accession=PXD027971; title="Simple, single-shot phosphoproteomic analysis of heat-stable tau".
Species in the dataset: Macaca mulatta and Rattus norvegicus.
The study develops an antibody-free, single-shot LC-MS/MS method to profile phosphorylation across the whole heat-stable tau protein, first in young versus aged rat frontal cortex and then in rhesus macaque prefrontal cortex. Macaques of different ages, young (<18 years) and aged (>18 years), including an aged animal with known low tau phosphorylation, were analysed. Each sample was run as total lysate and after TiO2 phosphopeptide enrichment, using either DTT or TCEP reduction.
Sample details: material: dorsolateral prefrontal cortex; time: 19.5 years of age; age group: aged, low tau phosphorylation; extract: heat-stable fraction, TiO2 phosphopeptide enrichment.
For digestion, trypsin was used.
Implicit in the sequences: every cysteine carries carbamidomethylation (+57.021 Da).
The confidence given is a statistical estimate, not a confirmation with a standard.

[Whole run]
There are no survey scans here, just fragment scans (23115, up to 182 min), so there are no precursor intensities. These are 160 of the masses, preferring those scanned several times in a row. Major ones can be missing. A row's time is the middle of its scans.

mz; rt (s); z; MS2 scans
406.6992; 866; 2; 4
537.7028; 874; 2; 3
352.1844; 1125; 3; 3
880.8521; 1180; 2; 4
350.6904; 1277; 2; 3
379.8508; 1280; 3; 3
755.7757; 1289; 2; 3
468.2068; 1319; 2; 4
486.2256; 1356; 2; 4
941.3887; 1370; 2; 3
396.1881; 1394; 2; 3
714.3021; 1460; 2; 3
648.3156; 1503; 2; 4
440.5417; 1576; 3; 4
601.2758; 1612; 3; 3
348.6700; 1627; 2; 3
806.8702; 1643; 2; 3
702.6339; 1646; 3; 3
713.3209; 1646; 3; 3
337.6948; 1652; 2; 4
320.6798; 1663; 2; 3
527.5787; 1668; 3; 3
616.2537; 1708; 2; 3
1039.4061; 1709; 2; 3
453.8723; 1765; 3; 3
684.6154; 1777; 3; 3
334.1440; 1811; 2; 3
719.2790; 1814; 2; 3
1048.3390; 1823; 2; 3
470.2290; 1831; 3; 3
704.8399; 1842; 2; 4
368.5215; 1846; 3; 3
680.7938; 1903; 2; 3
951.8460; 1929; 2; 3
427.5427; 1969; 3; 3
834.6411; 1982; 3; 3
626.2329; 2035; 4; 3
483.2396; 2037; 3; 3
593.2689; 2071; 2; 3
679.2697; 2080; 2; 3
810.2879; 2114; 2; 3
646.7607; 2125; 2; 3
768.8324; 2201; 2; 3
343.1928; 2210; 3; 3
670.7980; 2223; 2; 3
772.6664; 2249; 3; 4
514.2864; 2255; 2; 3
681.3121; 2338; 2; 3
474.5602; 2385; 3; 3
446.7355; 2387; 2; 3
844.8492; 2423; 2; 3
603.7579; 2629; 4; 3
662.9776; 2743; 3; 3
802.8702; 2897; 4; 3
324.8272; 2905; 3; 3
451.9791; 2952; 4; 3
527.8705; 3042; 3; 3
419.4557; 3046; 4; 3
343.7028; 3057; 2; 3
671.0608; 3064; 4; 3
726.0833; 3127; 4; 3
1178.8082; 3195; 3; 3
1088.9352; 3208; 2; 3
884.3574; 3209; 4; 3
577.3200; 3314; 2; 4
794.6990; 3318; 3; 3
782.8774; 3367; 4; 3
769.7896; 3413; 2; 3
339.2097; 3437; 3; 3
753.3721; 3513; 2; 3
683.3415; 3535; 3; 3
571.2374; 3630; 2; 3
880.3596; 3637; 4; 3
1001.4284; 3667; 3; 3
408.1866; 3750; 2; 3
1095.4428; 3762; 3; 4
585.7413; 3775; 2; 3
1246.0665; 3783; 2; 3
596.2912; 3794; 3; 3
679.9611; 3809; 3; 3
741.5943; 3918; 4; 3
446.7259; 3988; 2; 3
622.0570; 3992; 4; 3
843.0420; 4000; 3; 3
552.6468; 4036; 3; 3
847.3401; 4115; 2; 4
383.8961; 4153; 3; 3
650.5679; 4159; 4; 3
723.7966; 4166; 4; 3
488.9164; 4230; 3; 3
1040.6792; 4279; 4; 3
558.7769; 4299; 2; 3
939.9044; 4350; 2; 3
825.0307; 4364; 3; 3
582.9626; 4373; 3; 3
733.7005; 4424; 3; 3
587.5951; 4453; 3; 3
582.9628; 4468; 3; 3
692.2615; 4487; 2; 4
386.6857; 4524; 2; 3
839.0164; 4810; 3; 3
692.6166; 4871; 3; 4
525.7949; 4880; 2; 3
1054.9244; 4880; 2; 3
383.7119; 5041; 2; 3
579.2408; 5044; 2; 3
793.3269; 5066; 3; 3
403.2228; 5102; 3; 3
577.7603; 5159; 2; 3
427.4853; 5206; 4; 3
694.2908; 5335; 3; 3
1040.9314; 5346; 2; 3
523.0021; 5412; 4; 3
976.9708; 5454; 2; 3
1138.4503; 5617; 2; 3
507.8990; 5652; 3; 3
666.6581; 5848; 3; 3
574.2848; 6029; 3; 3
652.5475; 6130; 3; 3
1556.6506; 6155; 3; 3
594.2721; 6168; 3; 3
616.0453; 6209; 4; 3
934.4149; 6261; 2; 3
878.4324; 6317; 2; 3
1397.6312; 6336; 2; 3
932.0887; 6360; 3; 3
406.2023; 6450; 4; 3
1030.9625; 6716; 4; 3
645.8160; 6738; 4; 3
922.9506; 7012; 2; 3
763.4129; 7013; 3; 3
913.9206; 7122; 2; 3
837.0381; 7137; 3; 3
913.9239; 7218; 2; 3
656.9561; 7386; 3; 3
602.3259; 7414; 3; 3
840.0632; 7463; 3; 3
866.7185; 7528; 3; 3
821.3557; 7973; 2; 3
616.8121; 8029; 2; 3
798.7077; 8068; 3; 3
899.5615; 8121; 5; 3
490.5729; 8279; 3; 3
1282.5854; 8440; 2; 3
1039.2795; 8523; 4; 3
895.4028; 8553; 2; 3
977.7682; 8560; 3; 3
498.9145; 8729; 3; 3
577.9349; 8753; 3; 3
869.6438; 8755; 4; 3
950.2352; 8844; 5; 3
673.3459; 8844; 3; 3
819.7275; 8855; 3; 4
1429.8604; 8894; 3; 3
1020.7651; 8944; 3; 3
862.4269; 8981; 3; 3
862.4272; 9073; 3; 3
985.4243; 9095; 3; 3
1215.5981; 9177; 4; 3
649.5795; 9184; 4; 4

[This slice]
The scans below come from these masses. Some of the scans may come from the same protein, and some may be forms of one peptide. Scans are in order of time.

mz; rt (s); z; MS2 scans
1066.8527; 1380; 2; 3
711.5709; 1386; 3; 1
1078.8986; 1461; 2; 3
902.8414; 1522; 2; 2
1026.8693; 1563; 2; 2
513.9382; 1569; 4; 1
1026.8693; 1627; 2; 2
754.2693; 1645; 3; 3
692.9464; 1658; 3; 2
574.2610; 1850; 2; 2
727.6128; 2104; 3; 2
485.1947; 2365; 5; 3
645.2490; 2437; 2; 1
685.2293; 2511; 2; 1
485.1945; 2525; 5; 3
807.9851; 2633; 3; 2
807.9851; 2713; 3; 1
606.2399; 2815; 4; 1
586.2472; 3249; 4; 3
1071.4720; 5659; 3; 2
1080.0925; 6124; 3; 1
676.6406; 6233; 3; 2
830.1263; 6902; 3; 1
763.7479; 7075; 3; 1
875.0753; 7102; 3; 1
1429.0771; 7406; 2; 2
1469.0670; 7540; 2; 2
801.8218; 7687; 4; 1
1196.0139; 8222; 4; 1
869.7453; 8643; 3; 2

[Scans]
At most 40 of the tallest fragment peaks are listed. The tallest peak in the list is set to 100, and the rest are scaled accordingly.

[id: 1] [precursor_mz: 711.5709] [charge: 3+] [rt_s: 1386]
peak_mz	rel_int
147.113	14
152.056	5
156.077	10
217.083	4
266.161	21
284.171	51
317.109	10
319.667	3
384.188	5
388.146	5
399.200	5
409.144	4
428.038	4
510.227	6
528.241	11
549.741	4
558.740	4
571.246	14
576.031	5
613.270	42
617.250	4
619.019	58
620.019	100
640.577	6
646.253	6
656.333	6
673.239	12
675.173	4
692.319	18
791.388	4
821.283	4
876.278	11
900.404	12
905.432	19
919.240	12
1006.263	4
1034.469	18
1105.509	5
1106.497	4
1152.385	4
Possible peptides:
- DDS(+79.97)HS(+79.97)AEDSEDEKEDHK (probable, 90%)
- DDS(+79.97)HSAEDS(+79.97)EDEKEDHK (outside chance, 5%)
The peaks do not settle the modification site.
Identified fragments (top candidate): 147.113 = y1+ | 266.161 = y2-H2O+ | 284.171 = y2+ | 319.667 = y5-H2O++ | 384.188 = y6-H2O++ | 399.200 = y3+ | 510.227 = y4-H2O+ | 528.241 = y4+ | 549.741 = y9-H2O++ | 558.740 = y9++ | 656.333 = y5+ | 675.173 = b6-H3PO4+ | 876.278 = b15-H3PO4++ | 900.404 = y7+ | 919.240 = b8-H3PO4+

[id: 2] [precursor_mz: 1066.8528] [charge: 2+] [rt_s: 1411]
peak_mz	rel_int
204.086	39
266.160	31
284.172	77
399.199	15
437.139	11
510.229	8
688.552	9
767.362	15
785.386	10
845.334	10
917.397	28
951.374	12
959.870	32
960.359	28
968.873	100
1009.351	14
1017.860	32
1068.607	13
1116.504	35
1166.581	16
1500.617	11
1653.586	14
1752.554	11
Possible peptides:
- DDS(+79.97)HSAEDS(+79.97)EDEKEDHK (uncertain, 45%)
- DDS(+79.97)HS(+79.97)AEDSEDEKEDHK (outside chance, 30%)
- DDSHS(+79.97)AEDS(+79.97)EDEKEDHK (outside chance, 10%)
The peaks do not settle the modification site.
Identified fragments (top candidate): 266.160 = y2-H2O+ | 284.172 = y2+ | 399.199 = y3+ | 437.139 = b4-H3PO4+ | 510.229 = y4-H2O+ | 767.362 = y6-H2O+ | 785.386 = y6+ | 960.359 = y16-H3PO4++ | 1009.351 = y16++ | 1017.860 = parent-H3PO4++ | 1500.617 = y13-H3PO4+

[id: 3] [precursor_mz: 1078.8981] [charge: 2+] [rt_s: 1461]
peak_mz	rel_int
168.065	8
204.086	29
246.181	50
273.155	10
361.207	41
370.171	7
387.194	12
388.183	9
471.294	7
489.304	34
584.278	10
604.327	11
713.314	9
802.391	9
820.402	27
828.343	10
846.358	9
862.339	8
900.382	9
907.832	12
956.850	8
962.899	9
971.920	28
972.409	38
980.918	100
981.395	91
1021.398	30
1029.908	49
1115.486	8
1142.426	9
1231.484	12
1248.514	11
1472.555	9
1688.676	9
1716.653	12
Possible peptides:
- SGKNS(+79.97)QEDS(+79.97)EDSEDKDVK (probable, 90%)
- SGKNS(+79.97)QEDSEDS(+79.97)EDKDVK (outside chance, 5%)
The peaks do not settle the modification site.
Identified fragments (top candidate): 246.181 = y2+ | 273.155 = b3+ | 361.207 = y3+ | 370.171 = b4-NH3+ | 387.194 = b4+ | 471.294 = y4-H2O+ | 489.304 = y4+ | 584.278 = b6-H3PO4+ | 604.327 = y5+ | 713.314 = b7-H3PO4+ | 802.391 = y7-H2O+ | 820.402 = y7+ | 828.343 = b8-H3PO4+ | 956.850 = b17-H3PO4++ | 1029.908 = parent-H3PO4++ | 1231.484 = y10+ | 1248.514 = y11-H3PO4+

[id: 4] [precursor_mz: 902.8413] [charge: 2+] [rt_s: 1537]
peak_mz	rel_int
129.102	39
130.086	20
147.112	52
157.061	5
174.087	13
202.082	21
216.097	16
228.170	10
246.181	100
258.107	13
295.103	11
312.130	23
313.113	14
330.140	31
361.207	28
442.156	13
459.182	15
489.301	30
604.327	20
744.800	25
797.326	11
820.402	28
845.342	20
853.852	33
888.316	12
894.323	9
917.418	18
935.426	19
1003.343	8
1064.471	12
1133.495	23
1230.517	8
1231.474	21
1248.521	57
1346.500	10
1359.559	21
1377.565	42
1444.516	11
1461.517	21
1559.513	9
Compared with scan 3, this peptide measures about 352.11 Da lighter. Shared peaks include scan 3's y2+, y3+, y4+, y5+, y7+ and y10+.
Possible peptides:
- NSQEDS(+79.97)EDSEDKDVK (secure, 99%)
Identified fragments: 129.102 = y1-H2O+ | 130.086 = y1-NH3+ | 147.112 = y1+ | 174.087 = a2+ | 202.082 = b2+ | 216.097 = int SQ | 228.170 = y2-H2O+ | 246.181 = y2+ | 258.107 = int QE | 312.130 = b3-H2O+ | 313.113 = b3-NH3+ | 330.140 = b3+ | 361.207 = y3+ | 442.156 = b4-NH3+ | 459.182 = b4+ | 489.301 = y4+ | 604.327 = y5+ | 820.402 = y7+ | 853.852 = parent-H3PO4++ | 894.323 = parent-NH3++ | 917.418 = y8-H2O+ | 935.426 = y8+ | 1064.471 = y9+ | 1133.495 = y10-H3PO4+ | 1231.474 = y10+ | 1248.521 = y11-H3PO4+ | 1346.500 = y11+ | 1377.565 = y12-H3PO4+ | 1461.517 = b13-H3PO4+

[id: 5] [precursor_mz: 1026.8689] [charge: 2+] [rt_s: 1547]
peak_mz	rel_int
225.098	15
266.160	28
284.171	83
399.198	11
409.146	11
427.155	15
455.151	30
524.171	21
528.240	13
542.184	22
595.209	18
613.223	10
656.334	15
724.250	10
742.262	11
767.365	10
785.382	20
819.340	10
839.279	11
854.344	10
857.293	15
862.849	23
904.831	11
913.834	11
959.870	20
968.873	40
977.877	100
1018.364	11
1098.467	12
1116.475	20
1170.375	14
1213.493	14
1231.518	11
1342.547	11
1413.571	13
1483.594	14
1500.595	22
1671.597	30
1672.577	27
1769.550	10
Relative to scan 1, the neutral mass is about 79.97 Da lighter. Recurring here: that scan's y2+, y3+, y4+ and y5+.
Possible peptides:
- DDSHSAEDS(+79.97)EDEKEDHK (secure, 99%)
Identified fragments: 225.098 = int SH | 266.160 = y2-H2O+ | 284.171 = y2+ | 399.198 = y3+ | 427.155 = a4+ | 455.151 = b4+ | 524.171 = b5-H2O+ | 528.240 = y4+ | 542.184 = b5+ | 595.209 = b6-H2O+ | 613.223 = b6+ | 656.334 = y5+ | 724.250 = b7-H2O+ | 742.262 = b7+ | 767.365 = y6-H2O+ | 785.382 = y6+ | 819.340 = y14-H3PO4++ | 839.279 = b8-H2O+ | 857.293 = b8+ | 862.849 = y15-H3PO4++ | 904.831 = b16-H3PO4++ | 977.877 = parent-H3PO4++ | 1098.467 = y9-H3PO4+ | 1170.375 = b11-H3PO4+ | 1213.493 = y10-H3PO4+ | 1342.547 = y11-H3PO4+ | 1413.571 = y12-H3PO4+ | 1500.595 = y13-H3PO4+ | 1671.597 = b15-H3PO4+ | 1769.550 = b15+

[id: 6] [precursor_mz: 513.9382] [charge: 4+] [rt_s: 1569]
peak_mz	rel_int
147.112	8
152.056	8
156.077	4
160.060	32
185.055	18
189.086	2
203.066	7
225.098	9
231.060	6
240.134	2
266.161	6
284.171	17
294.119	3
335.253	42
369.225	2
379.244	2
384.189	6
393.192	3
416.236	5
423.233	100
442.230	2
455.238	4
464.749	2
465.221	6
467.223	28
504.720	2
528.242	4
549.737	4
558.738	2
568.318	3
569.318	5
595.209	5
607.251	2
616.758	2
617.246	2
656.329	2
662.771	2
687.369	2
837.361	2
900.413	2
The same neutral mass as scan 5, in a different charge state and at about the same time. The peaks in common include that scan's y2+, y4+ and y5+.
Possible peptides:
- DDSHSAEDS(+79.97)EDEKEDHK (probable, 85%)
- DDSHS(+79.97)AEDSEDEKEDHK (outside chance, 10%)
- DDS(+79.97)HSAEDSEDEKEDHK (outside chance, 5%)
The peaks do not settle the modification site.
Identified fragments (top candidate): 147.112 = y1+ | 203.066 = a2+ | 231.060 = b2+ | 266.161 = y2-H2O+ | 284.171 = y2+ | 384.189 = y6-H2O++ | 393.192 = y6++ | 528.242 = y4+ | 549.737 = y9-H3PO4++ | 595.209 = b6-H2O+ | 607.251 = y10-H3PO4++ | 656.329 = y5+ | 900.413 = y7+

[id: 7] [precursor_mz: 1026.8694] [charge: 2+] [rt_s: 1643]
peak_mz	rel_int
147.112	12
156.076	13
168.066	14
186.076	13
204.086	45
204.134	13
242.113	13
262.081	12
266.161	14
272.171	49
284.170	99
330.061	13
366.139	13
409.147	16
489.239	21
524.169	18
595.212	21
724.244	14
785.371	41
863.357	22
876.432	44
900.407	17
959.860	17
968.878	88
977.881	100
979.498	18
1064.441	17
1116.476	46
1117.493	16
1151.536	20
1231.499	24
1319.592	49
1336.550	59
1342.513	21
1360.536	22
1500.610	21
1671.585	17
The same neutral mass as scan 6, in a different charge state. A modification may sit on another residue here, which would move the fragments between the two sites. Recurring here: that scan's y1+, y2+ and y7+.
Possible peptides:
- DDSHS(+79.97)AEDSEDEKEDHK (favoured, 75%)
- DDS(+79.97)HSAEDSEDEKEDHK (outside chance, 20%)
The peaks do not settle the modification site.
Identified fragments (top candidate): 147.112 = y1+ | 266.161 = y2-H2O+ | 284.170 = y2+ | 524.169 = b5-H3PO4+ | 595.212 = b6-H3PO4+ | 724.244 = b7-H3PO4+ | 785.371 = y6+ | 900.407 = y7+ | 977.881 = parent-H3PO4++ | 1116.476 = y9+ | 1231.499 = y10+ | 1342.513 = y11-H2O+ | 1360.536 = y11+ | 1500.610 = y13-H3PO4+ | 1671.585 = b15-H3PO4+

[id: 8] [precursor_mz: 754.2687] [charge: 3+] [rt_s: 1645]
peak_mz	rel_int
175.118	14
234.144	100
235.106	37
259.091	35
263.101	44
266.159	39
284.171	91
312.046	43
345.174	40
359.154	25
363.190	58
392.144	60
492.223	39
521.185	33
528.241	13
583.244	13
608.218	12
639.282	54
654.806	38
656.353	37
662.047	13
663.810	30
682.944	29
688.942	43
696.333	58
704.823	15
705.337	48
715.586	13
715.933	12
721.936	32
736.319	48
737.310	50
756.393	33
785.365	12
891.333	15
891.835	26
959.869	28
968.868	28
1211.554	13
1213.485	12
Possible peptides:
- KDDSHS(+79.97)AEDS(+79.97)EDEKEDHK (favoured, 80%)
- KDDS(+79.97)HSAEDS(+79.97)EDEKEDHK (outside chance, 5%)
The peaks do not settle the modification site.
Identified fragments (top candidate): 266.159 = y2-H2O+ | 284.171 = y2+ | 359.154 = b3+ | 528.241 = y4+ | 583.244 = b5+ | 1213.485 = y10-H3PO4+

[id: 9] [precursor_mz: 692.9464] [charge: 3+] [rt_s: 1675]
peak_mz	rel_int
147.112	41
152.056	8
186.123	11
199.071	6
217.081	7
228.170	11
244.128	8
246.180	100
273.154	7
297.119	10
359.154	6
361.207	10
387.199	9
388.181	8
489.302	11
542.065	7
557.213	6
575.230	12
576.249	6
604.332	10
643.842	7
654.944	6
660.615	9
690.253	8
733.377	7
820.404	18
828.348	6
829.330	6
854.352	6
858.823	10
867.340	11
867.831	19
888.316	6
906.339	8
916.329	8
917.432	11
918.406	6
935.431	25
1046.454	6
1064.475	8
Relative to scan 3, the neutral mass is about 79.96 Da lighter. Shared peaks include that scan's b3+, b4+, y2+, y3+, y4+, y5+ and y7+.
Possible peptides:
- SGKNS(+79.97)QEDSEDSEDKDVK (favoured, 75%)
- SGKNSQEDS(+79.97)EDSEDKDVK (outside chance, 20%)
The peaks do not settle the modification site.
Identified fragments (top candidate): 147.112 = y1+ | 186.123 = int GK | 199.071 = int SE-H2O | 217.081 = int SE | 228.170 = y2-H2O+ | 244.128 = int DK | 246.180 = y2+ | 273.154 = b3+ | 359.154 = int DKD | 361.207 = y3+ | 387.199 = b4+ | 489.302 = y4+ | 576.249 = y10++ | 604.332 = y5+ | 733.377 = y6+ | 820.404 = y7+ | 828.348 = b8-H3PO4+ | 858.823 = b15++ | 867.340 = b16-H3PO4++ | 916.329 = b16++ | 917.432 = y8-H2O+ | 918.406 = y8-NH3+ | 935.431 = y8+ | 1046.454 = y9-H2O+ | 1064.475 = y9+

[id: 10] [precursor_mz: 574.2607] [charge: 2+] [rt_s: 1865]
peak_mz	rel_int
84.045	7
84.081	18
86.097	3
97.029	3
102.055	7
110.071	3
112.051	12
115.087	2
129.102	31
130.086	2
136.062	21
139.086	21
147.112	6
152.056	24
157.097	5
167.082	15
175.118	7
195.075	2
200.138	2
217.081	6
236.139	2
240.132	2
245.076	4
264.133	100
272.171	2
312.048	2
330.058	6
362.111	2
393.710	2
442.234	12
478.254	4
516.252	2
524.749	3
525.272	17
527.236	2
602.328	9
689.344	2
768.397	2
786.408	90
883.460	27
Possible peptides:
- S(+79.97)PPPSPTTQR (probable, 85%)
Identified fragments: 84.045 = Q-NH3 immonium | 167.082 = b2-H3PO4+ | 175.118 = y1+ | 264.133 = b3-H3PO4+ | 362.111 = b3+ | 393.710 = y7++ | 442.234 = y8++ | 525.272 = parent-H3PO4++ | 602.328 = y5+ | 768.397 = y7-H2O+ | 786.408 = y7+ | 883.460 = y8+

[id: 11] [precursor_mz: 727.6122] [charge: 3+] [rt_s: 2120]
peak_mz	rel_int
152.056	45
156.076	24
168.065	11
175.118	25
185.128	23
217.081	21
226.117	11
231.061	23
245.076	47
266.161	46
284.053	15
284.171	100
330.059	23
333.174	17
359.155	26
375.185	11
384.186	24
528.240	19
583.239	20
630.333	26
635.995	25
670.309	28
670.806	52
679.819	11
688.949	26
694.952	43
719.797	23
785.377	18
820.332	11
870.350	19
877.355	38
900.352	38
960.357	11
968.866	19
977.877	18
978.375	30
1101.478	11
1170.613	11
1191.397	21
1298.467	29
Compared with scan 6, the neutral mass is about 128.09 Da heavier. Recurring here: that scan's y2+ and y4+. Shifted by that mass: that scan's b2+ to 359.155 (b3+ here).
Possible peptides:
- KDDSHSAEDS(+79.97)EDEKEDHK (favoured, 65%)
- KDDSHS(+79.97)AEDSEDEKEDHK (outside chance, 20%)
The peaks do not settle the modification site.
Identified fragments (top candidate): 226.117 = b2-H2O+ | 266.161 = y2-H2O+ | 284.171 = y2+ | 359.155 = b3+ | 384.186 = y6-H2O++ | 528.240 = y4+ | 694.952 = parent-H3PO4+++ | 785.377 = y6+ | 870.350 = b8+ | 900.352 = b16-H3PO4++ | 968.866 = b17-H3PO4++ | 977.877 = y17-H3PO4++ | 978.375 = y17-H3PO4++ M+1 | 1298.467 = b12-H3PO4+

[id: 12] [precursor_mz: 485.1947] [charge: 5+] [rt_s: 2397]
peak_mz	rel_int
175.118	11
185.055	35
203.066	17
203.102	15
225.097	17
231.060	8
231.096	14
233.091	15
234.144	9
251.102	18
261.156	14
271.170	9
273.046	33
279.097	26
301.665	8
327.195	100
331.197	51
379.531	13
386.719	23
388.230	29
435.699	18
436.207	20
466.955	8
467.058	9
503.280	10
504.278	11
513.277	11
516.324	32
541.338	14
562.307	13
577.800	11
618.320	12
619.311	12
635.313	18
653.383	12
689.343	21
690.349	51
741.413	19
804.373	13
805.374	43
Possible peptides:
- DDSHS(+79.97)AEDSEDEKEDHKNVR (uncertain, 40%)
- DDS(+79.97)HSAEDSEDEKEDHKNVR (outside chance, 30%)
- DDSHSAEDS(+79.97)EDEKEDHKNVR (outside chance, 20%)
The peaks do not settle the modification site.
Identified fragments (top candidate): 175.118 = y1+ | 203.066 = a2+ | 231.060 = b2+ | 327.195 = y5++ | 388.230 = y3+ | 513.277 = y8++ | 516.324 = y4+ | 577.800 = y9++ | 635.313 = y10++ | 653.383 = y5+

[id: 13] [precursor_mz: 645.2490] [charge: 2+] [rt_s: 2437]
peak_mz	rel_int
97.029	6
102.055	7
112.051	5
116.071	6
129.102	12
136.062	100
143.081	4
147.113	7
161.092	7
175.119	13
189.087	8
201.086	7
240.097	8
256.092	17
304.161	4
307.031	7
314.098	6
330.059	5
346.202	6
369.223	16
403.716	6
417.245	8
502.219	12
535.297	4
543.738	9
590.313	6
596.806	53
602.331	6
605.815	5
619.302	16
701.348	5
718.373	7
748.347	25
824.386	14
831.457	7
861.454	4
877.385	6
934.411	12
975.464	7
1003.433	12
Possible peptides:
- STS(+79.97)GEESDLER (secure, 99%)
Identified fragments: 102.055 = E immonium | 161.092 = a2+ | 175.119 = y1+ | 189.087 = b2+ | 304.161 = y2+ | 417.245 = y3+ | 502.219 = y9-H3PO4++ | 619.302 = y5+ | 748.347 = y6+ | 877.385 = y7+ | 934.411 = y8+ | 1003.433 = y9-H3PO4+

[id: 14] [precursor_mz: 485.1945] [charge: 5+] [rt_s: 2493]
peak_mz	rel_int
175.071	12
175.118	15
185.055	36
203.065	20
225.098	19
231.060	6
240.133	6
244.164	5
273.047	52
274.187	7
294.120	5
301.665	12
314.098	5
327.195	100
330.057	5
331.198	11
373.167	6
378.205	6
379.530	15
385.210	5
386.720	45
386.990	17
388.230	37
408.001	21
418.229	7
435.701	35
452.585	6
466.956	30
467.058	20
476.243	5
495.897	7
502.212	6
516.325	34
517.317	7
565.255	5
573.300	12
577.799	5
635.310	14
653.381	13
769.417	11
Possible peptides:
- DDSHS(+79.97)AEDSEDEKEDHKNVR (uncertain, 40%)
- DDS(+79.97)HSAEDSEDEKEDHKNVR (outside chance, 30%)
- DDSHSAEDS(+79.97)EDEKEDHKNVR (outside chance, 20%)
The peaks do not settle the modification site.
Identified fragments (top candidate): 175.118 = y1+ | 203.065 = a2+ | 231.060 = b2+ | 274.187 = y2+ | 327.195 = y5++ | 388.230 = y3+ | 495.897 = y12+++ | 502.212 = int EDEK | 516.325 = y4+ | 577.799 = y9++ | 635.310 = y10++ | 653.381 = y5+

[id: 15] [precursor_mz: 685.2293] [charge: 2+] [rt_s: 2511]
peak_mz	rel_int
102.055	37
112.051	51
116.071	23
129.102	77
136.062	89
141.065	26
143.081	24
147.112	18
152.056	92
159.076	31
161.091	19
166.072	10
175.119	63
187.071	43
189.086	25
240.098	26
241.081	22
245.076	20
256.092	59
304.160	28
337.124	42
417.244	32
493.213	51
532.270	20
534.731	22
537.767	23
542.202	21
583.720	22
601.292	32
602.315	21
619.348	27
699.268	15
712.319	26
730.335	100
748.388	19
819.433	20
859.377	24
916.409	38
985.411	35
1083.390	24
Relative to scan 13, the neutral mass is about 79.96 Da heavier. Shared peaks include scan 13's b2+, y1+, y2+ and y3+. Moved by the same mass: that scan's y5+ to 699.268.
Possible peptides:
- STS(+79.97)GEES(+79.97)DLER (secure, 99%)
Identified fragments: 102.055 = E immonium | 161.091 = a2+ | 175.119 = y1+ | 189.086 = b2+ | 304.160 = y2+ | 417.244 = y3+ | 532.270 = y4+ | 542.202 = y9-H3PO4++ | 601.292 = y5-H3PO4+ | 699.268 = y5+ | 730.335 = y6-H3PO4+ | 859.377 = y7-H3PO4+ | 1083.390 = y9-H3PO4+

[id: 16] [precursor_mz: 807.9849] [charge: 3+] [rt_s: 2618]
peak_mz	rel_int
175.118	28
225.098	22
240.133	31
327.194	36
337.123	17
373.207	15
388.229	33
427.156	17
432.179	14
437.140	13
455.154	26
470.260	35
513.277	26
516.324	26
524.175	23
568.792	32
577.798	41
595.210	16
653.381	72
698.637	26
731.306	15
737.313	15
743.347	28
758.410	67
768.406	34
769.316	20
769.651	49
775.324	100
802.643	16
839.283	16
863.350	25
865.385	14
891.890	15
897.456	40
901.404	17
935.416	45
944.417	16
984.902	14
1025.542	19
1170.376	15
Compared with scan 6, this peptide measures about 369.21 Da heavier. Moved by the same mass, divided by the ion's charge: that scan's y1+ to 516.324 (y4+ here), y2+ to 653.381 (y5+ here), y4+ to 897.456 (y7+ here), y5+ to 1025.542 (y8+ here), y6++ to 577.798 (y9++ here).
Possible peptides:
- DDSHS(+79.97)AEDSEDEKEDHKNVR (favoured, 65%)
- DDS(+79.97)HSAEDSEDEKEDHKNVR (outside chance, 35%)
The peaks do not settle the modification site.
Identified fragments (top candidate): 175.118 = y1+ | 225.098 = int SH | 327.194 = y5++ | 388.229 = y3+ | 427.156 = a4+ | 437.140 = b4-H2O+ | 455.154 = b4+ | 513.277 = y8++ | 516.324 = y4+ | 524.175 = b5-H3PO4+ | 568.792 = y9-H2O++ | 577.798 = y9++ | 595.210 = b6-H3PO4+ | 653.381 = y5+ | 743.347 = y12++ | 768.406 = y6+ | 775.324 = parent-H3PO4+++ | 839.283 = b8-H3PO4+ | 865.385 = y14++ | 891.890 = y15-H2O++ | 897.456 = y7+ | 935.416 = y16-H3PO4++ | 1025.542 = y8+ | 1170.376 = b11-H3PO4+

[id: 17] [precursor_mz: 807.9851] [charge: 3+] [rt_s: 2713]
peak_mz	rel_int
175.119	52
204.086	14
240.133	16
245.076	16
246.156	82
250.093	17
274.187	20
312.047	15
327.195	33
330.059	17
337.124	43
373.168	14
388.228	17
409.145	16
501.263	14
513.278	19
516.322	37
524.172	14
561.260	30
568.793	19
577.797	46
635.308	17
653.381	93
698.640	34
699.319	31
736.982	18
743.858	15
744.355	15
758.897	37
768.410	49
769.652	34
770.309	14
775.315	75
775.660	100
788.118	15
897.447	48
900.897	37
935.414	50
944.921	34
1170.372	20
Relative to scan 6, this peptide measures about 369.21 Da heavier. Moved by the same mass, divided by the ion's charge: scan 6's y1+ to 516.322 (y4+ here), y2+ to 653.381 (y5+ here), y4+ to 897.447 (y7+ here), y6++ to 577.797 (y9++ here).
Possible peptides:
- DDSHS(+79.97)AEDSEDEKEDHKNVR (favoured, 80%)
- DDS(+79.97)HSAEDSEDEKEDHKNVR (outside chance, 10%)
- DDSHSAEDS(+79.97)EDEKEDHKNVR (outside chance, 10%)
The peaks do not settle the modification site.
Identified fragments (top candidate): 175.119 = y1+ | 245.076 = int ED | 274.187 = y2+ | 327.195 = y5++ | 373.168 = int DEK | 388.228 = y3+ | 513.278 = y8++ | 516.322 = y4+ | 524.172 = b5-H3PO4+ | 568.793 = y9-H2O++ | 577.797 = y9++ | 635.308 = y10++ | 653.381 = y5+ | 768.410 = y6+ | 775.315 = parent-H3PO4+++ | 897.447 = y7+ | 900.897 = y15++ | 935.414 = y16-H3PO4++ | 1170.372 = b11-H3PO4+

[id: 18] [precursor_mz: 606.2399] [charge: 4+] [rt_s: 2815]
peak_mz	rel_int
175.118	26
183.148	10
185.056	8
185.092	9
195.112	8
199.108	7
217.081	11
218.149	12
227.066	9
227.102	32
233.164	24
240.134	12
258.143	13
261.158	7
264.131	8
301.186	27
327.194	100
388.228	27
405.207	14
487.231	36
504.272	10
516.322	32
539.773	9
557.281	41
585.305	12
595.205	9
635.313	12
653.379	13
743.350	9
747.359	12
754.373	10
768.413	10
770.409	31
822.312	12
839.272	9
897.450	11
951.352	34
Possible peptides:
- DDSHS(+79.97)AEDSEDEKEDHKNVR (uncertain, 45%)
- DDS(+79.97)HSAEDSEDEKEDHKNVR (uncertain, 40%)
The peaks do not settle the modification site.
Identified fragments (top candidate): 175.118 = y1+ | 327.194 = y5++ | 388.228 = y3+ | 504.272 = y8-H2O++ | 516.322 = y4+ | 595.205 = b6-H3PO4+ | 635.313 = y10++ | 653.379 = y5+ | 743.350 = y12++ | 768.413 = y6+ | 839.272 = b8-H3PO4+ | 897.450 = y7+

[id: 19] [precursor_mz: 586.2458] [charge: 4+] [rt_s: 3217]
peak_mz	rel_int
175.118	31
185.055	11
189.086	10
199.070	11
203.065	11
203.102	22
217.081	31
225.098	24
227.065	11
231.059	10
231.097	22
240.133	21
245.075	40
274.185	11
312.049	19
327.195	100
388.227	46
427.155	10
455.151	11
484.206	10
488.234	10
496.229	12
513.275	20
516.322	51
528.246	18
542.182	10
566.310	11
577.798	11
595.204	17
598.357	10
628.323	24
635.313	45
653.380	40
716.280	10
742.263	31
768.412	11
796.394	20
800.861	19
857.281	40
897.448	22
Compared with scan 5, this peptide measures about 289.23 Da heavier. Shared peaks include scan 5's b4+, b5+, b7+ and b8+.
Possible peptides:
- DDSHSAEDSEDEKEDHKNVR (probable, 90%)
Identified fragments: 175.118 = y1+ | 189.086 = int SE-CO | 199.070 = int SE-H2O | 203.065 = a2+ | 217.081 = int SE | 225.098 = int SH | 227.065 = int ED-H2O | 231.059 = b2+ | 245.075 = int ED | 274.185 = y2+ | 327.195 = y5++ | 388.227 = y3+ | 427.155 = a4+ | 455.151 = b4+ | 513.275 = y8++ | 516.322 = y4+ | 542.182 = b5+ | 577.798 = y9++ | 595.204 = b6-H2O+ | 635.313 = y10++ | 653.380 = y5+ | 742.263 = b7+ | 768.412 = y6+ | 800.861 = y13++ | 857.281 = b8+ | 897.448 = y7+

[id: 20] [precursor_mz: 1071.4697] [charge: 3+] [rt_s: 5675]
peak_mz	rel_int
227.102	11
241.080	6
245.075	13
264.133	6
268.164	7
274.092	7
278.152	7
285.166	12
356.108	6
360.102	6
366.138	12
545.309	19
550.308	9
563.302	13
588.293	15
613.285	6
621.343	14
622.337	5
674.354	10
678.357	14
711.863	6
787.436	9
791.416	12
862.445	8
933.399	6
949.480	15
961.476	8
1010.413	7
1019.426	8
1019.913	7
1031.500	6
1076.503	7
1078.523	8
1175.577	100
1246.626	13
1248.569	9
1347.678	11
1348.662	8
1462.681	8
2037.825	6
Possible peptides:
- GARPPAAGPGEDGDEDEEDTAPESALDTSLDK (secure, 99%)
Identified fragments: 227.102 = int PE | 245.075 = int ED | 285.166 = b3+ | 360.102 = int DED | 550.308 = b6+ | 563.302 = y5+ | 588.293 = y11++ | 613.285 = int PESALD | 621.343 = b7+ | 678.357 = b8+ | 791.416 = y7+ | 862.445 = y8+ | 949.480 = y9+ | 961.476 = b11+ | 1010.413 = b21-H2O++ | 1019.426 = b21++ | 1076.503 = b12+ | 1078.523 = y10+ | 1175.577 = y11+ | 1246.626 = y12+ | 1248.569 = b14+ | 1347.678 = y13+ | 1462.681 = y14+ | 2037.825 = b21+

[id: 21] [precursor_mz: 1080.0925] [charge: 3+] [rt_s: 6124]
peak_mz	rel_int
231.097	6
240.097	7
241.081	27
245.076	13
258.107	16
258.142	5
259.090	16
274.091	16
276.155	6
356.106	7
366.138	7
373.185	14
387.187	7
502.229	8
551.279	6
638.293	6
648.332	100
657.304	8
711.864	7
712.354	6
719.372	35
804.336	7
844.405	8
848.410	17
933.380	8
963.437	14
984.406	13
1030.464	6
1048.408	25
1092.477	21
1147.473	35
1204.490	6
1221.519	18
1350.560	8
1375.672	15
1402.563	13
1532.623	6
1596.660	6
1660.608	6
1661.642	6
Possible peptides:
- QREM(+15.99)LMEDVGS(+79.97)EEEQEEEDEAPFQEK with an M+1 precursor (uncertain, 60%)
- QREMLM(+15.99)EDVGS(+79.97)EEEQEEEDEAPFQEK with an M+1 precursor (outside chance, 20%)
The peaks do not settle the modification site.
Identified fragments (top candidate): 231.097 = int EE-CO | 240.097 = int EQ-H2O | 241.081 = int EE-H2O | 245.076 = int ED | 258.107 = int EQ | 258.142 = y2-H2O+ | 259.090 = int EE | 276.155 = y2+ | 373.185 = int PFQ | 387.187 = y3-NH3+ | 502.229 = int PFQE | 551.279 = y4+ | 648.332 = y5+ | 657.304 = b5-NH3+ | 719.372 = y6+ | 804.336 = y13++ | 848.410 = y7+ | 933.380 = y15++ | 963.437 = y8+ | 1092.477 = y9+ | 1204.490 = y10-NH3+ | 1221.519 = y10+ | 1350.560 = y11+ | 1532.623 = b13-H3PO4+

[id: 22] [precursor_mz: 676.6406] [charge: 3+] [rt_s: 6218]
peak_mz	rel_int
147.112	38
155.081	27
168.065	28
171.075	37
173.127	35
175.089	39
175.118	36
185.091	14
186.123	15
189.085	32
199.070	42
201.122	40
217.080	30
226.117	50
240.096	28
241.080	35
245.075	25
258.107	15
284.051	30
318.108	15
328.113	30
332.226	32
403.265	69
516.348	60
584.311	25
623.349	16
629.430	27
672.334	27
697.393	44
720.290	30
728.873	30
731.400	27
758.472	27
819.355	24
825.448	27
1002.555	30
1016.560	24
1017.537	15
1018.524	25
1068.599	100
Possible peptides:
- ESEQLS(+79.97)EEEEEILAGKK (secure, 99%)
Identified fragments: 147.112 = y1+ | 189.085 = a2+ | 199.070 = b2-H2O+ | 217.080 = b2+ | 328.113 = b3-H2O+ | 332.226 = y3+ | 403.265 = y4+ | 516.348 = y5+ | 629.430 = y6+ | 672.334 = y12-H3PO4++ | 728.873 = y13-H3PO4++ | 758.472 = y7+ | 1016.560 = y9+

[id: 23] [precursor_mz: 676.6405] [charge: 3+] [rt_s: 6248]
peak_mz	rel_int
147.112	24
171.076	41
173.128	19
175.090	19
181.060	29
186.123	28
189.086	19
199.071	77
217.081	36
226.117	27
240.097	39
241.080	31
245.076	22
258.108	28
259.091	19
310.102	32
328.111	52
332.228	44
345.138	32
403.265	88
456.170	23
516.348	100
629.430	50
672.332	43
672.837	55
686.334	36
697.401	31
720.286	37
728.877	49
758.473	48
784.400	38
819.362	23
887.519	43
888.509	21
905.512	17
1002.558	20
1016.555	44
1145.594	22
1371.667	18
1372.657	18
Same precursor as scan 22. The peaks in common include scan 22's b2+, y1+, y3+, y4+, y5+, y6+, y7+ and y9+.
Possible peptides:
- ESEQLS(+79.97)EEEEEILAGKK (secure, 99%)
Identified fragments: 147.112 = y1+ | 186.123 = int GK | 189.086 = a2+ | 199.071 = b2-H2O+ | 217.081 = b2+ | 240.097 = int EQ-H2O | 241.080 = int EE-H2O | 258.108 = int EQ | 259.091 = int EE | 328.111 = b3-H2O+ | 332.228 = y3+ | 345.138 = int SEQ | 403.265 = y4+ | 456.170 = b4-H2O+ | 516.348 = y5+ | 629.430 = y6+ | 672.332 = y12-H3PO4++ | 672.837 = y12-H3PO4++ M+1 | 728.877 = y13-H3PO4++ | 758.473 = y7+ | 887.519 = y8+ | 1016.555 = y9+ | 1145.594 = y10+

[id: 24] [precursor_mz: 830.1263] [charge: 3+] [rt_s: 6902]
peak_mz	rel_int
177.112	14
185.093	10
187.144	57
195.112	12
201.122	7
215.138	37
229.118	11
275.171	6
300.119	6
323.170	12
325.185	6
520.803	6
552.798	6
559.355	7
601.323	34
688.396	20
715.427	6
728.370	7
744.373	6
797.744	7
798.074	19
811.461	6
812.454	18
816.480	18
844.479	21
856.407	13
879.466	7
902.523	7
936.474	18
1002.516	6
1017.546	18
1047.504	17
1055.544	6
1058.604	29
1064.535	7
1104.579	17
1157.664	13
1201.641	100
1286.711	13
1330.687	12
Possible peptides:
- TLTGKTITLEVEPSDTIENVKAK with an M+1 precursor (probable, 90%)
Identified fragments: 185.093 = int PS | 187.144 = a2+ | 201.122 = y2-NH3+ | 215.138 = b2+ | 229.118 = int EV | 300.119 = int PSD | 520.803 = b10-H2O++ | 552.798 = y10++ | 559.355 = y5+ | 601.323 = y11++ | 688.396 = y6+ | 715.427 = b7+ | 816.480 = b8+ | 902.523 = y8+ | 1017.546 = y9+ | 1058.604 = b10+ | 1104.579 = y10+ | 1157.664 = b11+ | 1201.641 = y11+ | 1286.711 = b12+ | 1330.687 = y12+

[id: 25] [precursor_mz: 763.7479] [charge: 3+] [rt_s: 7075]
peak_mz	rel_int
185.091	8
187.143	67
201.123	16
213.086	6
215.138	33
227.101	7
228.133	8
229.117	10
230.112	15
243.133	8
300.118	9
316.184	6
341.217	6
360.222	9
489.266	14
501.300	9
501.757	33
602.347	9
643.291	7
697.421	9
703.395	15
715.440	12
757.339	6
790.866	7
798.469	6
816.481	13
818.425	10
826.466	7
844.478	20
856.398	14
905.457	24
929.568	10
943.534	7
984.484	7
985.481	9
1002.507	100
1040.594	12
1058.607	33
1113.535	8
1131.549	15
Possible peptides:
- TLTGKTITLEVEPSDTIENVK with an M+1 precursor (probable, 90%)
Identified fragments: 185.091 = int PS | 187.143 = a2+ | 201.123 = int EV-CO | 215.138 = b2+ | 227.101 = int EP | 229.117 = int EV | 243.133 = int LE | 300.118 = int PSD | 316.184 = b3+ | 360.222 = y3+ | 489.266 = y4+ | 501.300 = b5+ | 501.757 = y9++ | 602.347 = b6+ | 643.291 = int PSDTIE | 697.421 = b7-H2O+ | 703.395 = y6+ | 715.440 = b7+ | 798.469 = b8-H2O+ | 816.481 = b8+ | 818.425 = y7+ | 905.457 = y8+ | 929.568 = b9+ | 985.481 = y9-NH3+ | 1002.507 = y9+ | 1040.594 = b10-H2O+ | 1058.607 = b10+ | 1113.535 = y10-H2O+ | 1131.549 = y10+

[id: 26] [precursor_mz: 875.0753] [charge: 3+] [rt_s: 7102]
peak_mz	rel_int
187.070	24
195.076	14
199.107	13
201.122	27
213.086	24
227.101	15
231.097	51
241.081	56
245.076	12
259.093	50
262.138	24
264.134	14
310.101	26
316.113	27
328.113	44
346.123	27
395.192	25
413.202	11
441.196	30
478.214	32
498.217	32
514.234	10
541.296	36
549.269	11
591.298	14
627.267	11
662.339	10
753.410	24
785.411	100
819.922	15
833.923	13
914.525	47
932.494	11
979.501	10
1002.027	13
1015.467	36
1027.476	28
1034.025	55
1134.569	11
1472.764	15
Possible peptides:
- EESLGEELS(+79.97)PPGEM(+15.99)KPLLLSEDK (probable, 90%)
Identified fragments: 187.070 = int GE | 201.122 = int SL | 231.097 = a2+ | 241.081 = b2-H2O+ | 245.076 = int ED | 259.093 = b2+ | 262.138 = y2+ | 316.113 = int GEE | 328.113 = b3-H2O+ | 346.123 = b3+ | 441.196 = b4-H2O+ | 478.214 = y4+ | 498.217 = b5-H2O+ | 591.298 = y5+ | 627.267 = b6-H2O+ | 753.410 = y14-CH4SO++ | 785.411 = y14++ | 819.922 = y15-H3PO4++ | 914.525 = y8+ | 1034.025 = y19-H3PO4++ | 1472.764 = y13+

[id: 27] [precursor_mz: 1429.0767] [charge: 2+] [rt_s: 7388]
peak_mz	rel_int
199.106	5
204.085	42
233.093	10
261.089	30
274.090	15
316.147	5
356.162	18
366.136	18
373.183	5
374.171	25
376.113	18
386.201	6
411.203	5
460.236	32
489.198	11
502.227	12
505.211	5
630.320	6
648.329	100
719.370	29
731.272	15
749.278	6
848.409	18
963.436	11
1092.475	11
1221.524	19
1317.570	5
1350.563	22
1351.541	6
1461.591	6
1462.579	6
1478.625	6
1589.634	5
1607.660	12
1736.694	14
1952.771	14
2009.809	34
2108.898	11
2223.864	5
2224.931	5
Possible peptides:
- EMLMEDVGSEEEQEEEDEAPFQEK (secure, 99%)
Identified fragments: 233.093 = a2+ | 261.089 = b2+ | 356.162 = b3-H2O+ | 373.183 = int PFQ | 374.171 = b3+ | 376.113 = int MED | 386.201 = y3-H2O+ | 489.198 = int LMED | 502.227 = int PFQE | 505.211 = b4+ | 630.320 = y5-H2O+ | 648.329 = y5+ | 719.370 = y6+ | 731.272 = b6-H2O+ | 749.278 = b6+ | 848.409 = y7+ | 963.436 = y8+ | 1092.475 = y9+ | 1221.524 = y10+ | 1350.563 = y11+ | 1461.591 = y12-NH3+ | 1478.625 = y12+ | 1589.634 = y13-H2O+ | 1607.660 = y13+ | 1736.694 = y14+ | 1952.771 = y16+ | 2009.809 = y17+ | 2223.864 = y19+

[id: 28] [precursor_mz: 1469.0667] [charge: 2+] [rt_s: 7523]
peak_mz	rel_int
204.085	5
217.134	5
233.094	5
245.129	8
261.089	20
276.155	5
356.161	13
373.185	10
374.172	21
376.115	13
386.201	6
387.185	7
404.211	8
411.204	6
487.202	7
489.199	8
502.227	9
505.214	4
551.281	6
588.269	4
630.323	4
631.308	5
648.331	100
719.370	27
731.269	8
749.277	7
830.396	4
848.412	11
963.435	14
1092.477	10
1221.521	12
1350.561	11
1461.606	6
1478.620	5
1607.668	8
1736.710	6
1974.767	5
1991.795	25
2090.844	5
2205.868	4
Against scan 27, the neutral mass is about 79.98 Da heavier. Recurring here: that scan's y7+, y8+, y9+, y10+, y11+, y12+, y13+ and y14+.
Possible peptides:
- EMLMEDVGS(+79.97)EEEQEEEDEAPFQEK (secure, 99%)
Identified fragments: 217.134 = int ML-CO | 233.094 = a2+ | 245.129 = int ML | 261.089 = b2+ | 276.155 = y2+ | 356.161 = b3-H2O+ | 373.185 = int PFQ | 374.172 = b3+ | 376.115 = int MED | 386.201 = y3-H2O+ | 387.185 = y3-NH3+ | 404.211 = y3+ | 487.202 = b4-H2O+ | 489.199 = int LMED | 502.227 = int PFQE | 505.214 = b4+ | 551.281 = y4+ | 630.323 = y5-H2O+ | 631.308 = y5-NH3+ | 648.331 = y5+ | 719.370 = y6+ | 731.269 = b6-H2O+ | 749.277 = b6+ | 830.396 = y7-H2O+ | 848.412 = y7+ | 963.435 = y8+ | 1092.477 = y9+ | 1221.521 = y10+ | 1350.561 = y11+ | 1461.606 = y12-NH3+ | 1478.620 = y12+ | 1607.668 = y13+ | 1736.710 = y14+ | 1991.795 = y17-H3PO4+ | 2090.844 = y18-H3PO4+ | 2205.868 = y19-H3PO4+

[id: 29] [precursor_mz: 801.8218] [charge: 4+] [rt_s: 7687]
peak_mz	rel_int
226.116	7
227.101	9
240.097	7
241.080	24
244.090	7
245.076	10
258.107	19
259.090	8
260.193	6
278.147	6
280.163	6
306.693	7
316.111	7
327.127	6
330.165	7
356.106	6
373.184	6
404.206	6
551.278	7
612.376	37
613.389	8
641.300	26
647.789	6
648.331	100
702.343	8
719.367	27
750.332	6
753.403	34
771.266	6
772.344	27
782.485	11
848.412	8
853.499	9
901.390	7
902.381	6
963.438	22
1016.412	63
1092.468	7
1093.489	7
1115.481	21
Relative to scan 28, the neutral mass is about 267.14 Da heavier. Shared peaks include scan 28's y3+, y4+, y5+, y6+, y7+, y8+ and y9+. Shifted by that mass: scan 28's b3+ to 641.300 (b5+ here), b4+ to 772.344 (b6+ here), b6+ to 1016.412 (b8+ here).
Possible peptides:
- (-17.03)-QREMLMEDVGS(+79.97)EEEQEEEDEAPFQEK (probable, 90%)
Identified fragments: 240.097 = int EQ-H2O | 241.080 = int EE-H2O | 245.076 = int ED | 258.107 = int EQ | 259.090 = int EE | 316.111 = int DEA | 373.184 = int PFQ | 404.206 = y3+ | 551.278 = y4+ | 641.300 = b5+ | 648.331 = y5+ | 702.343 = y6-NH3+ | 719.367 = y6+ | 772.344 = b6+ | 848.412 = y7+ | 901.390 = b7+ | 963.438 = y8+ | 1016.412 = b8+ | 1092.468 = y9+ | 1115.481 = b9+

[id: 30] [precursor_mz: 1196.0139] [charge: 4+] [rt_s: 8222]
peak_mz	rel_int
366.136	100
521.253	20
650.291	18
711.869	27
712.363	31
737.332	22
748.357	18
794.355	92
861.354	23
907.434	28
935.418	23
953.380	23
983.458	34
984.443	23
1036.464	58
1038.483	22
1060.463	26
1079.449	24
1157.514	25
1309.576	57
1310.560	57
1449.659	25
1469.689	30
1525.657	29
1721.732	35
Possible peptides: unknown

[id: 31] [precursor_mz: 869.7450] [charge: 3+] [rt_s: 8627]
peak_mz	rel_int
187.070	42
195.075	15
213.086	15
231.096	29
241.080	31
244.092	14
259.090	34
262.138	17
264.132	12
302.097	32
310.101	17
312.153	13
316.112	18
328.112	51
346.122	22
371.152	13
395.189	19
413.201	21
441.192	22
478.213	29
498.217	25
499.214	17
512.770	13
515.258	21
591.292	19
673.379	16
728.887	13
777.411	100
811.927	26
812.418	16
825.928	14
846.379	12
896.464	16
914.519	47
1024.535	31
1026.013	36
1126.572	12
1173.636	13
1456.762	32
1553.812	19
Relative to scan 26, this peptide measures about 15.99 Da lighter. Recurring here: scan 26's b2+, b3+, y2+, y4+, y5+ and y8+. Moved by the same mass, divided by the ion's charge: that scan's y13+ to 1456.762, y14++ to 777.411.
Possible peptides:
- EESLGEELS(+79.97)PPGEMKPLLLSEDK (secure, 99%)
Identified fragments: 187.070 = int GE | 231.096 = a2+ | 241.080 = b2-H2O+ | 259.090 = b2+ | 262.138 = y2+ | 316.112 = int GEE | 328.112 = b3-H2O+ | 346.122 = b3+ | 441.192 = b4-H2O+ | 478.213 = y4+ | 498.217 = b5-H2O+ | 591.292 = y5+ | 728.887 = y13++ | 777.411 = y14++ | 811.927 = y15-H3PO4++ | 914.519 = y8+ | 1026.013 = y19-H3PO4++ | 1173.636 = y10+ | 1456.762 = y13+ | 1553.812 = y14+

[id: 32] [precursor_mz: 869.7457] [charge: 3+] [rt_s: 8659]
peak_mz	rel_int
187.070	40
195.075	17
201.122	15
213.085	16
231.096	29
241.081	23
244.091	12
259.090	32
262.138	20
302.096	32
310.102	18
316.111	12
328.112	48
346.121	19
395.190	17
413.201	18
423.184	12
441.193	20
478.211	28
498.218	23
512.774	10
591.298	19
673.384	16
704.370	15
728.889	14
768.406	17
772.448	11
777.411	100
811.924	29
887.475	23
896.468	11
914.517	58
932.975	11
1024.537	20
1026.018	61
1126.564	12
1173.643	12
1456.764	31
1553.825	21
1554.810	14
Same precursor as scan 31. Recurring here: scan 31's y4+, y5+, y8+, y10+, y13+, y13++, y14+ and y14++.
Possible peptides:
- EESLGEELS(+79.97)PPGEMKPLLLSEDK (secure, 99%)
Identified fragments: 187.070 = int GE | 201.122 = int SL | 231.096 = a2+ | 241.081 = b2-H2O+ | 259.090 = b2+ | 262.138 = y2+ | 316.111 = int GEE | 328.112 = b3-H2O+ | 346.121 = b3+ | 441.193 = b4-H2O+ | 478.211 = y4+ | 498.218 = b5-H2O+ | 591.298 = y5+ | 704.370 = y6+ | 728.889 = y13++ | 768.406 = y14-H2O++ | 777.411 = y14++ | 811.924 = y15-H3PO4++ | 914.517 = y8+ | 932.975 = y17-H3PO4++ | 1026.018 = y19-H3PO4++ | 1173.643 = y10+ | 1456.764 = y13+ | 1553.825 = y14+

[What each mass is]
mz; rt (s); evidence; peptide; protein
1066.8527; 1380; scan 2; DDS(+79.97)HSAEDS(+79.97)EDEKEDHK (site uncertain); NUCKS1
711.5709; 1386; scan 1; DDS(+79.97)HS(+79.97)AEDSEDEKEDHK (site uncertain); NUCKS1
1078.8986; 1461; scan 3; SGKNS(+79.97)QEDS(+79.97)EDSEDKDVK (site uncertain); NUCKS1
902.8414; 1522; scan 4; NSQEDS(+79.97)EDSEDKDVK; NUCKS1
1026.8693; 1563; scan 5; DDSHSAEDS(+79.97)EDEKEDHK; NUCKS1
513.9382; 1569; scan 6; DDSHSAEDS(+79.97)EDEKEDHK (site uncertain); NUCKS1
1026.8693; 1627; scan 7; DDSHS(+79.97)AEDSEDEKEDHK (site uncertain); NUCKS1
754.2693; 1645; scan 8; KDDSHS(+79.97)AEDS(+79.97)EDEKEDHK (site uncertain); NUCKS1
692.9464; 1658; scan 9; SGKNS(+79.97)QEDSEDSEDKDVK (site uncertain); NUCKS1
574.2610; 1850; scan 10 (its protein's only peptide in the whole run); S(+79.97)PPPSPTTQR; Dnm3 (rests on one peptide)
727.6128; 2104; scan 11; KDDSHSAEDS(+79.97)EDEKEDHK (site uncertain); NUCKS1
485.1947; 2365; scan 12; DDSHS(+79.97)AEDSEDEKEDHKNVR (site uncertain); NUCKS1
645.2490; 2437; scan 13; STS(+79.97)GEESDLER; HIRIP3
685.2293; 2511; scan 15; STS(+79.97)GEES(+79.97)DLER; HIRIP3
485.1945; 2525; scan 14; DDSHS(+79.97)AEDSEDEKEDHKNVR (site uncertain); NUCKS1
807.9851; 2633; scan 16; DDSHS(+79.97)AEDSEDEKEDHKNVR (site uncertain); NUCKS1
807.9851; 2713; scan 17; DDSHS(+79.97)AEDSEDEKEDHKNVR (site uncertain); NUCKS1
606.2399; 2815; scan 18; DDSHS(+79.97)AEDSEDEKEDHKNVR (site uncertain); NUCKS1
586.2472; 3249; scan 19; DDSHSAEDSEDEKEDHKNVR; NUCKS1
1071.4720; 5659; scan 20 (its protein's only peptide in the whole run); GARPPAAGPGEDGDEDEEDTAPESALDTSLDK; Inverted formin-2 (G7MWI4) (rests on one peptide)
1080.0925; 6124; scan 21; QREM(+15.99)LMEDVGS(+79.97)EEEQEEEDEAPFQEK with an M+1 precursor (site uncertain); NUCKS1
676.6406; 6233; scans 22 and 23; ESEQLS(+79.97)EEEEEILAGKK; HIRIP3
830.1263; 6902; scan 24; TLTGKTITLEVEPSDTIENVKAK with an M+1 precursor; Uba52 (or a close relative)
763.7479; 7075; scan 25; TLTGKTITLEVEPSDTIENVK with an M+1 precursor; Uba52 (or a close relative)
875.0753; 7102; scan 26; EESLGEELS(+79.97)PPGEM(+15.99)KPLLLSEDK; a variant or close relative of Bcl-2-like protein 13 (A0A8J8XX42)
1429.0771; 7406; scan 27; EMLMEDVGSEEEQEEEDEAPFQEK; NUCKS1
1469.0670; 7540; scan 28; EMLMEDVGS(+79.97)EEEQEEEDEAPFQEK; NUCKS1
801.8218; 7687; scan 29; (-17.03)-QREMLMEDVGS(+79.97)EEEQEEEDEAPFQEK; NUCKS1
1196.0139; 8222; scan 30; unknown; -
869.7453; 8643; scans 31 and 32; EESLGEELS(+79.97)PPGEMKPLLLSEDK; a variant or close relative of Bcl-2-like protein 13 (A0A8J8XX42)

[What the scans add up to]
- Scans 1, 2, 3, 4, 5, 6, 7, 8, 9, 11, 12, 14, 16, 17, 18, 19, 21, 27, 28 and 29: 7 peptides of Nuclear casein kinase and cyclin dependent kinase substrate 1 (NUCKS1, A0A5F7ZFR6). These scans cover residues 55-72, 75-95 and 108-133 of its 248 residues.
- Scans 13, 15, 22 and 23: 2 peptides of HIRA interacting protein 3 (HIRIP3, F6UD07). These scans cover residues 468-484 and 601-611 of its 800 residues.
- Scans 24 and 25: 2 peptides of Ubiquitin-ribosomal protein eL40 fusion protein (Uba52, P62986, Rattus norvegicus). These scans cover residues 7-29 of its 128 residues. Each could also come from a close relative.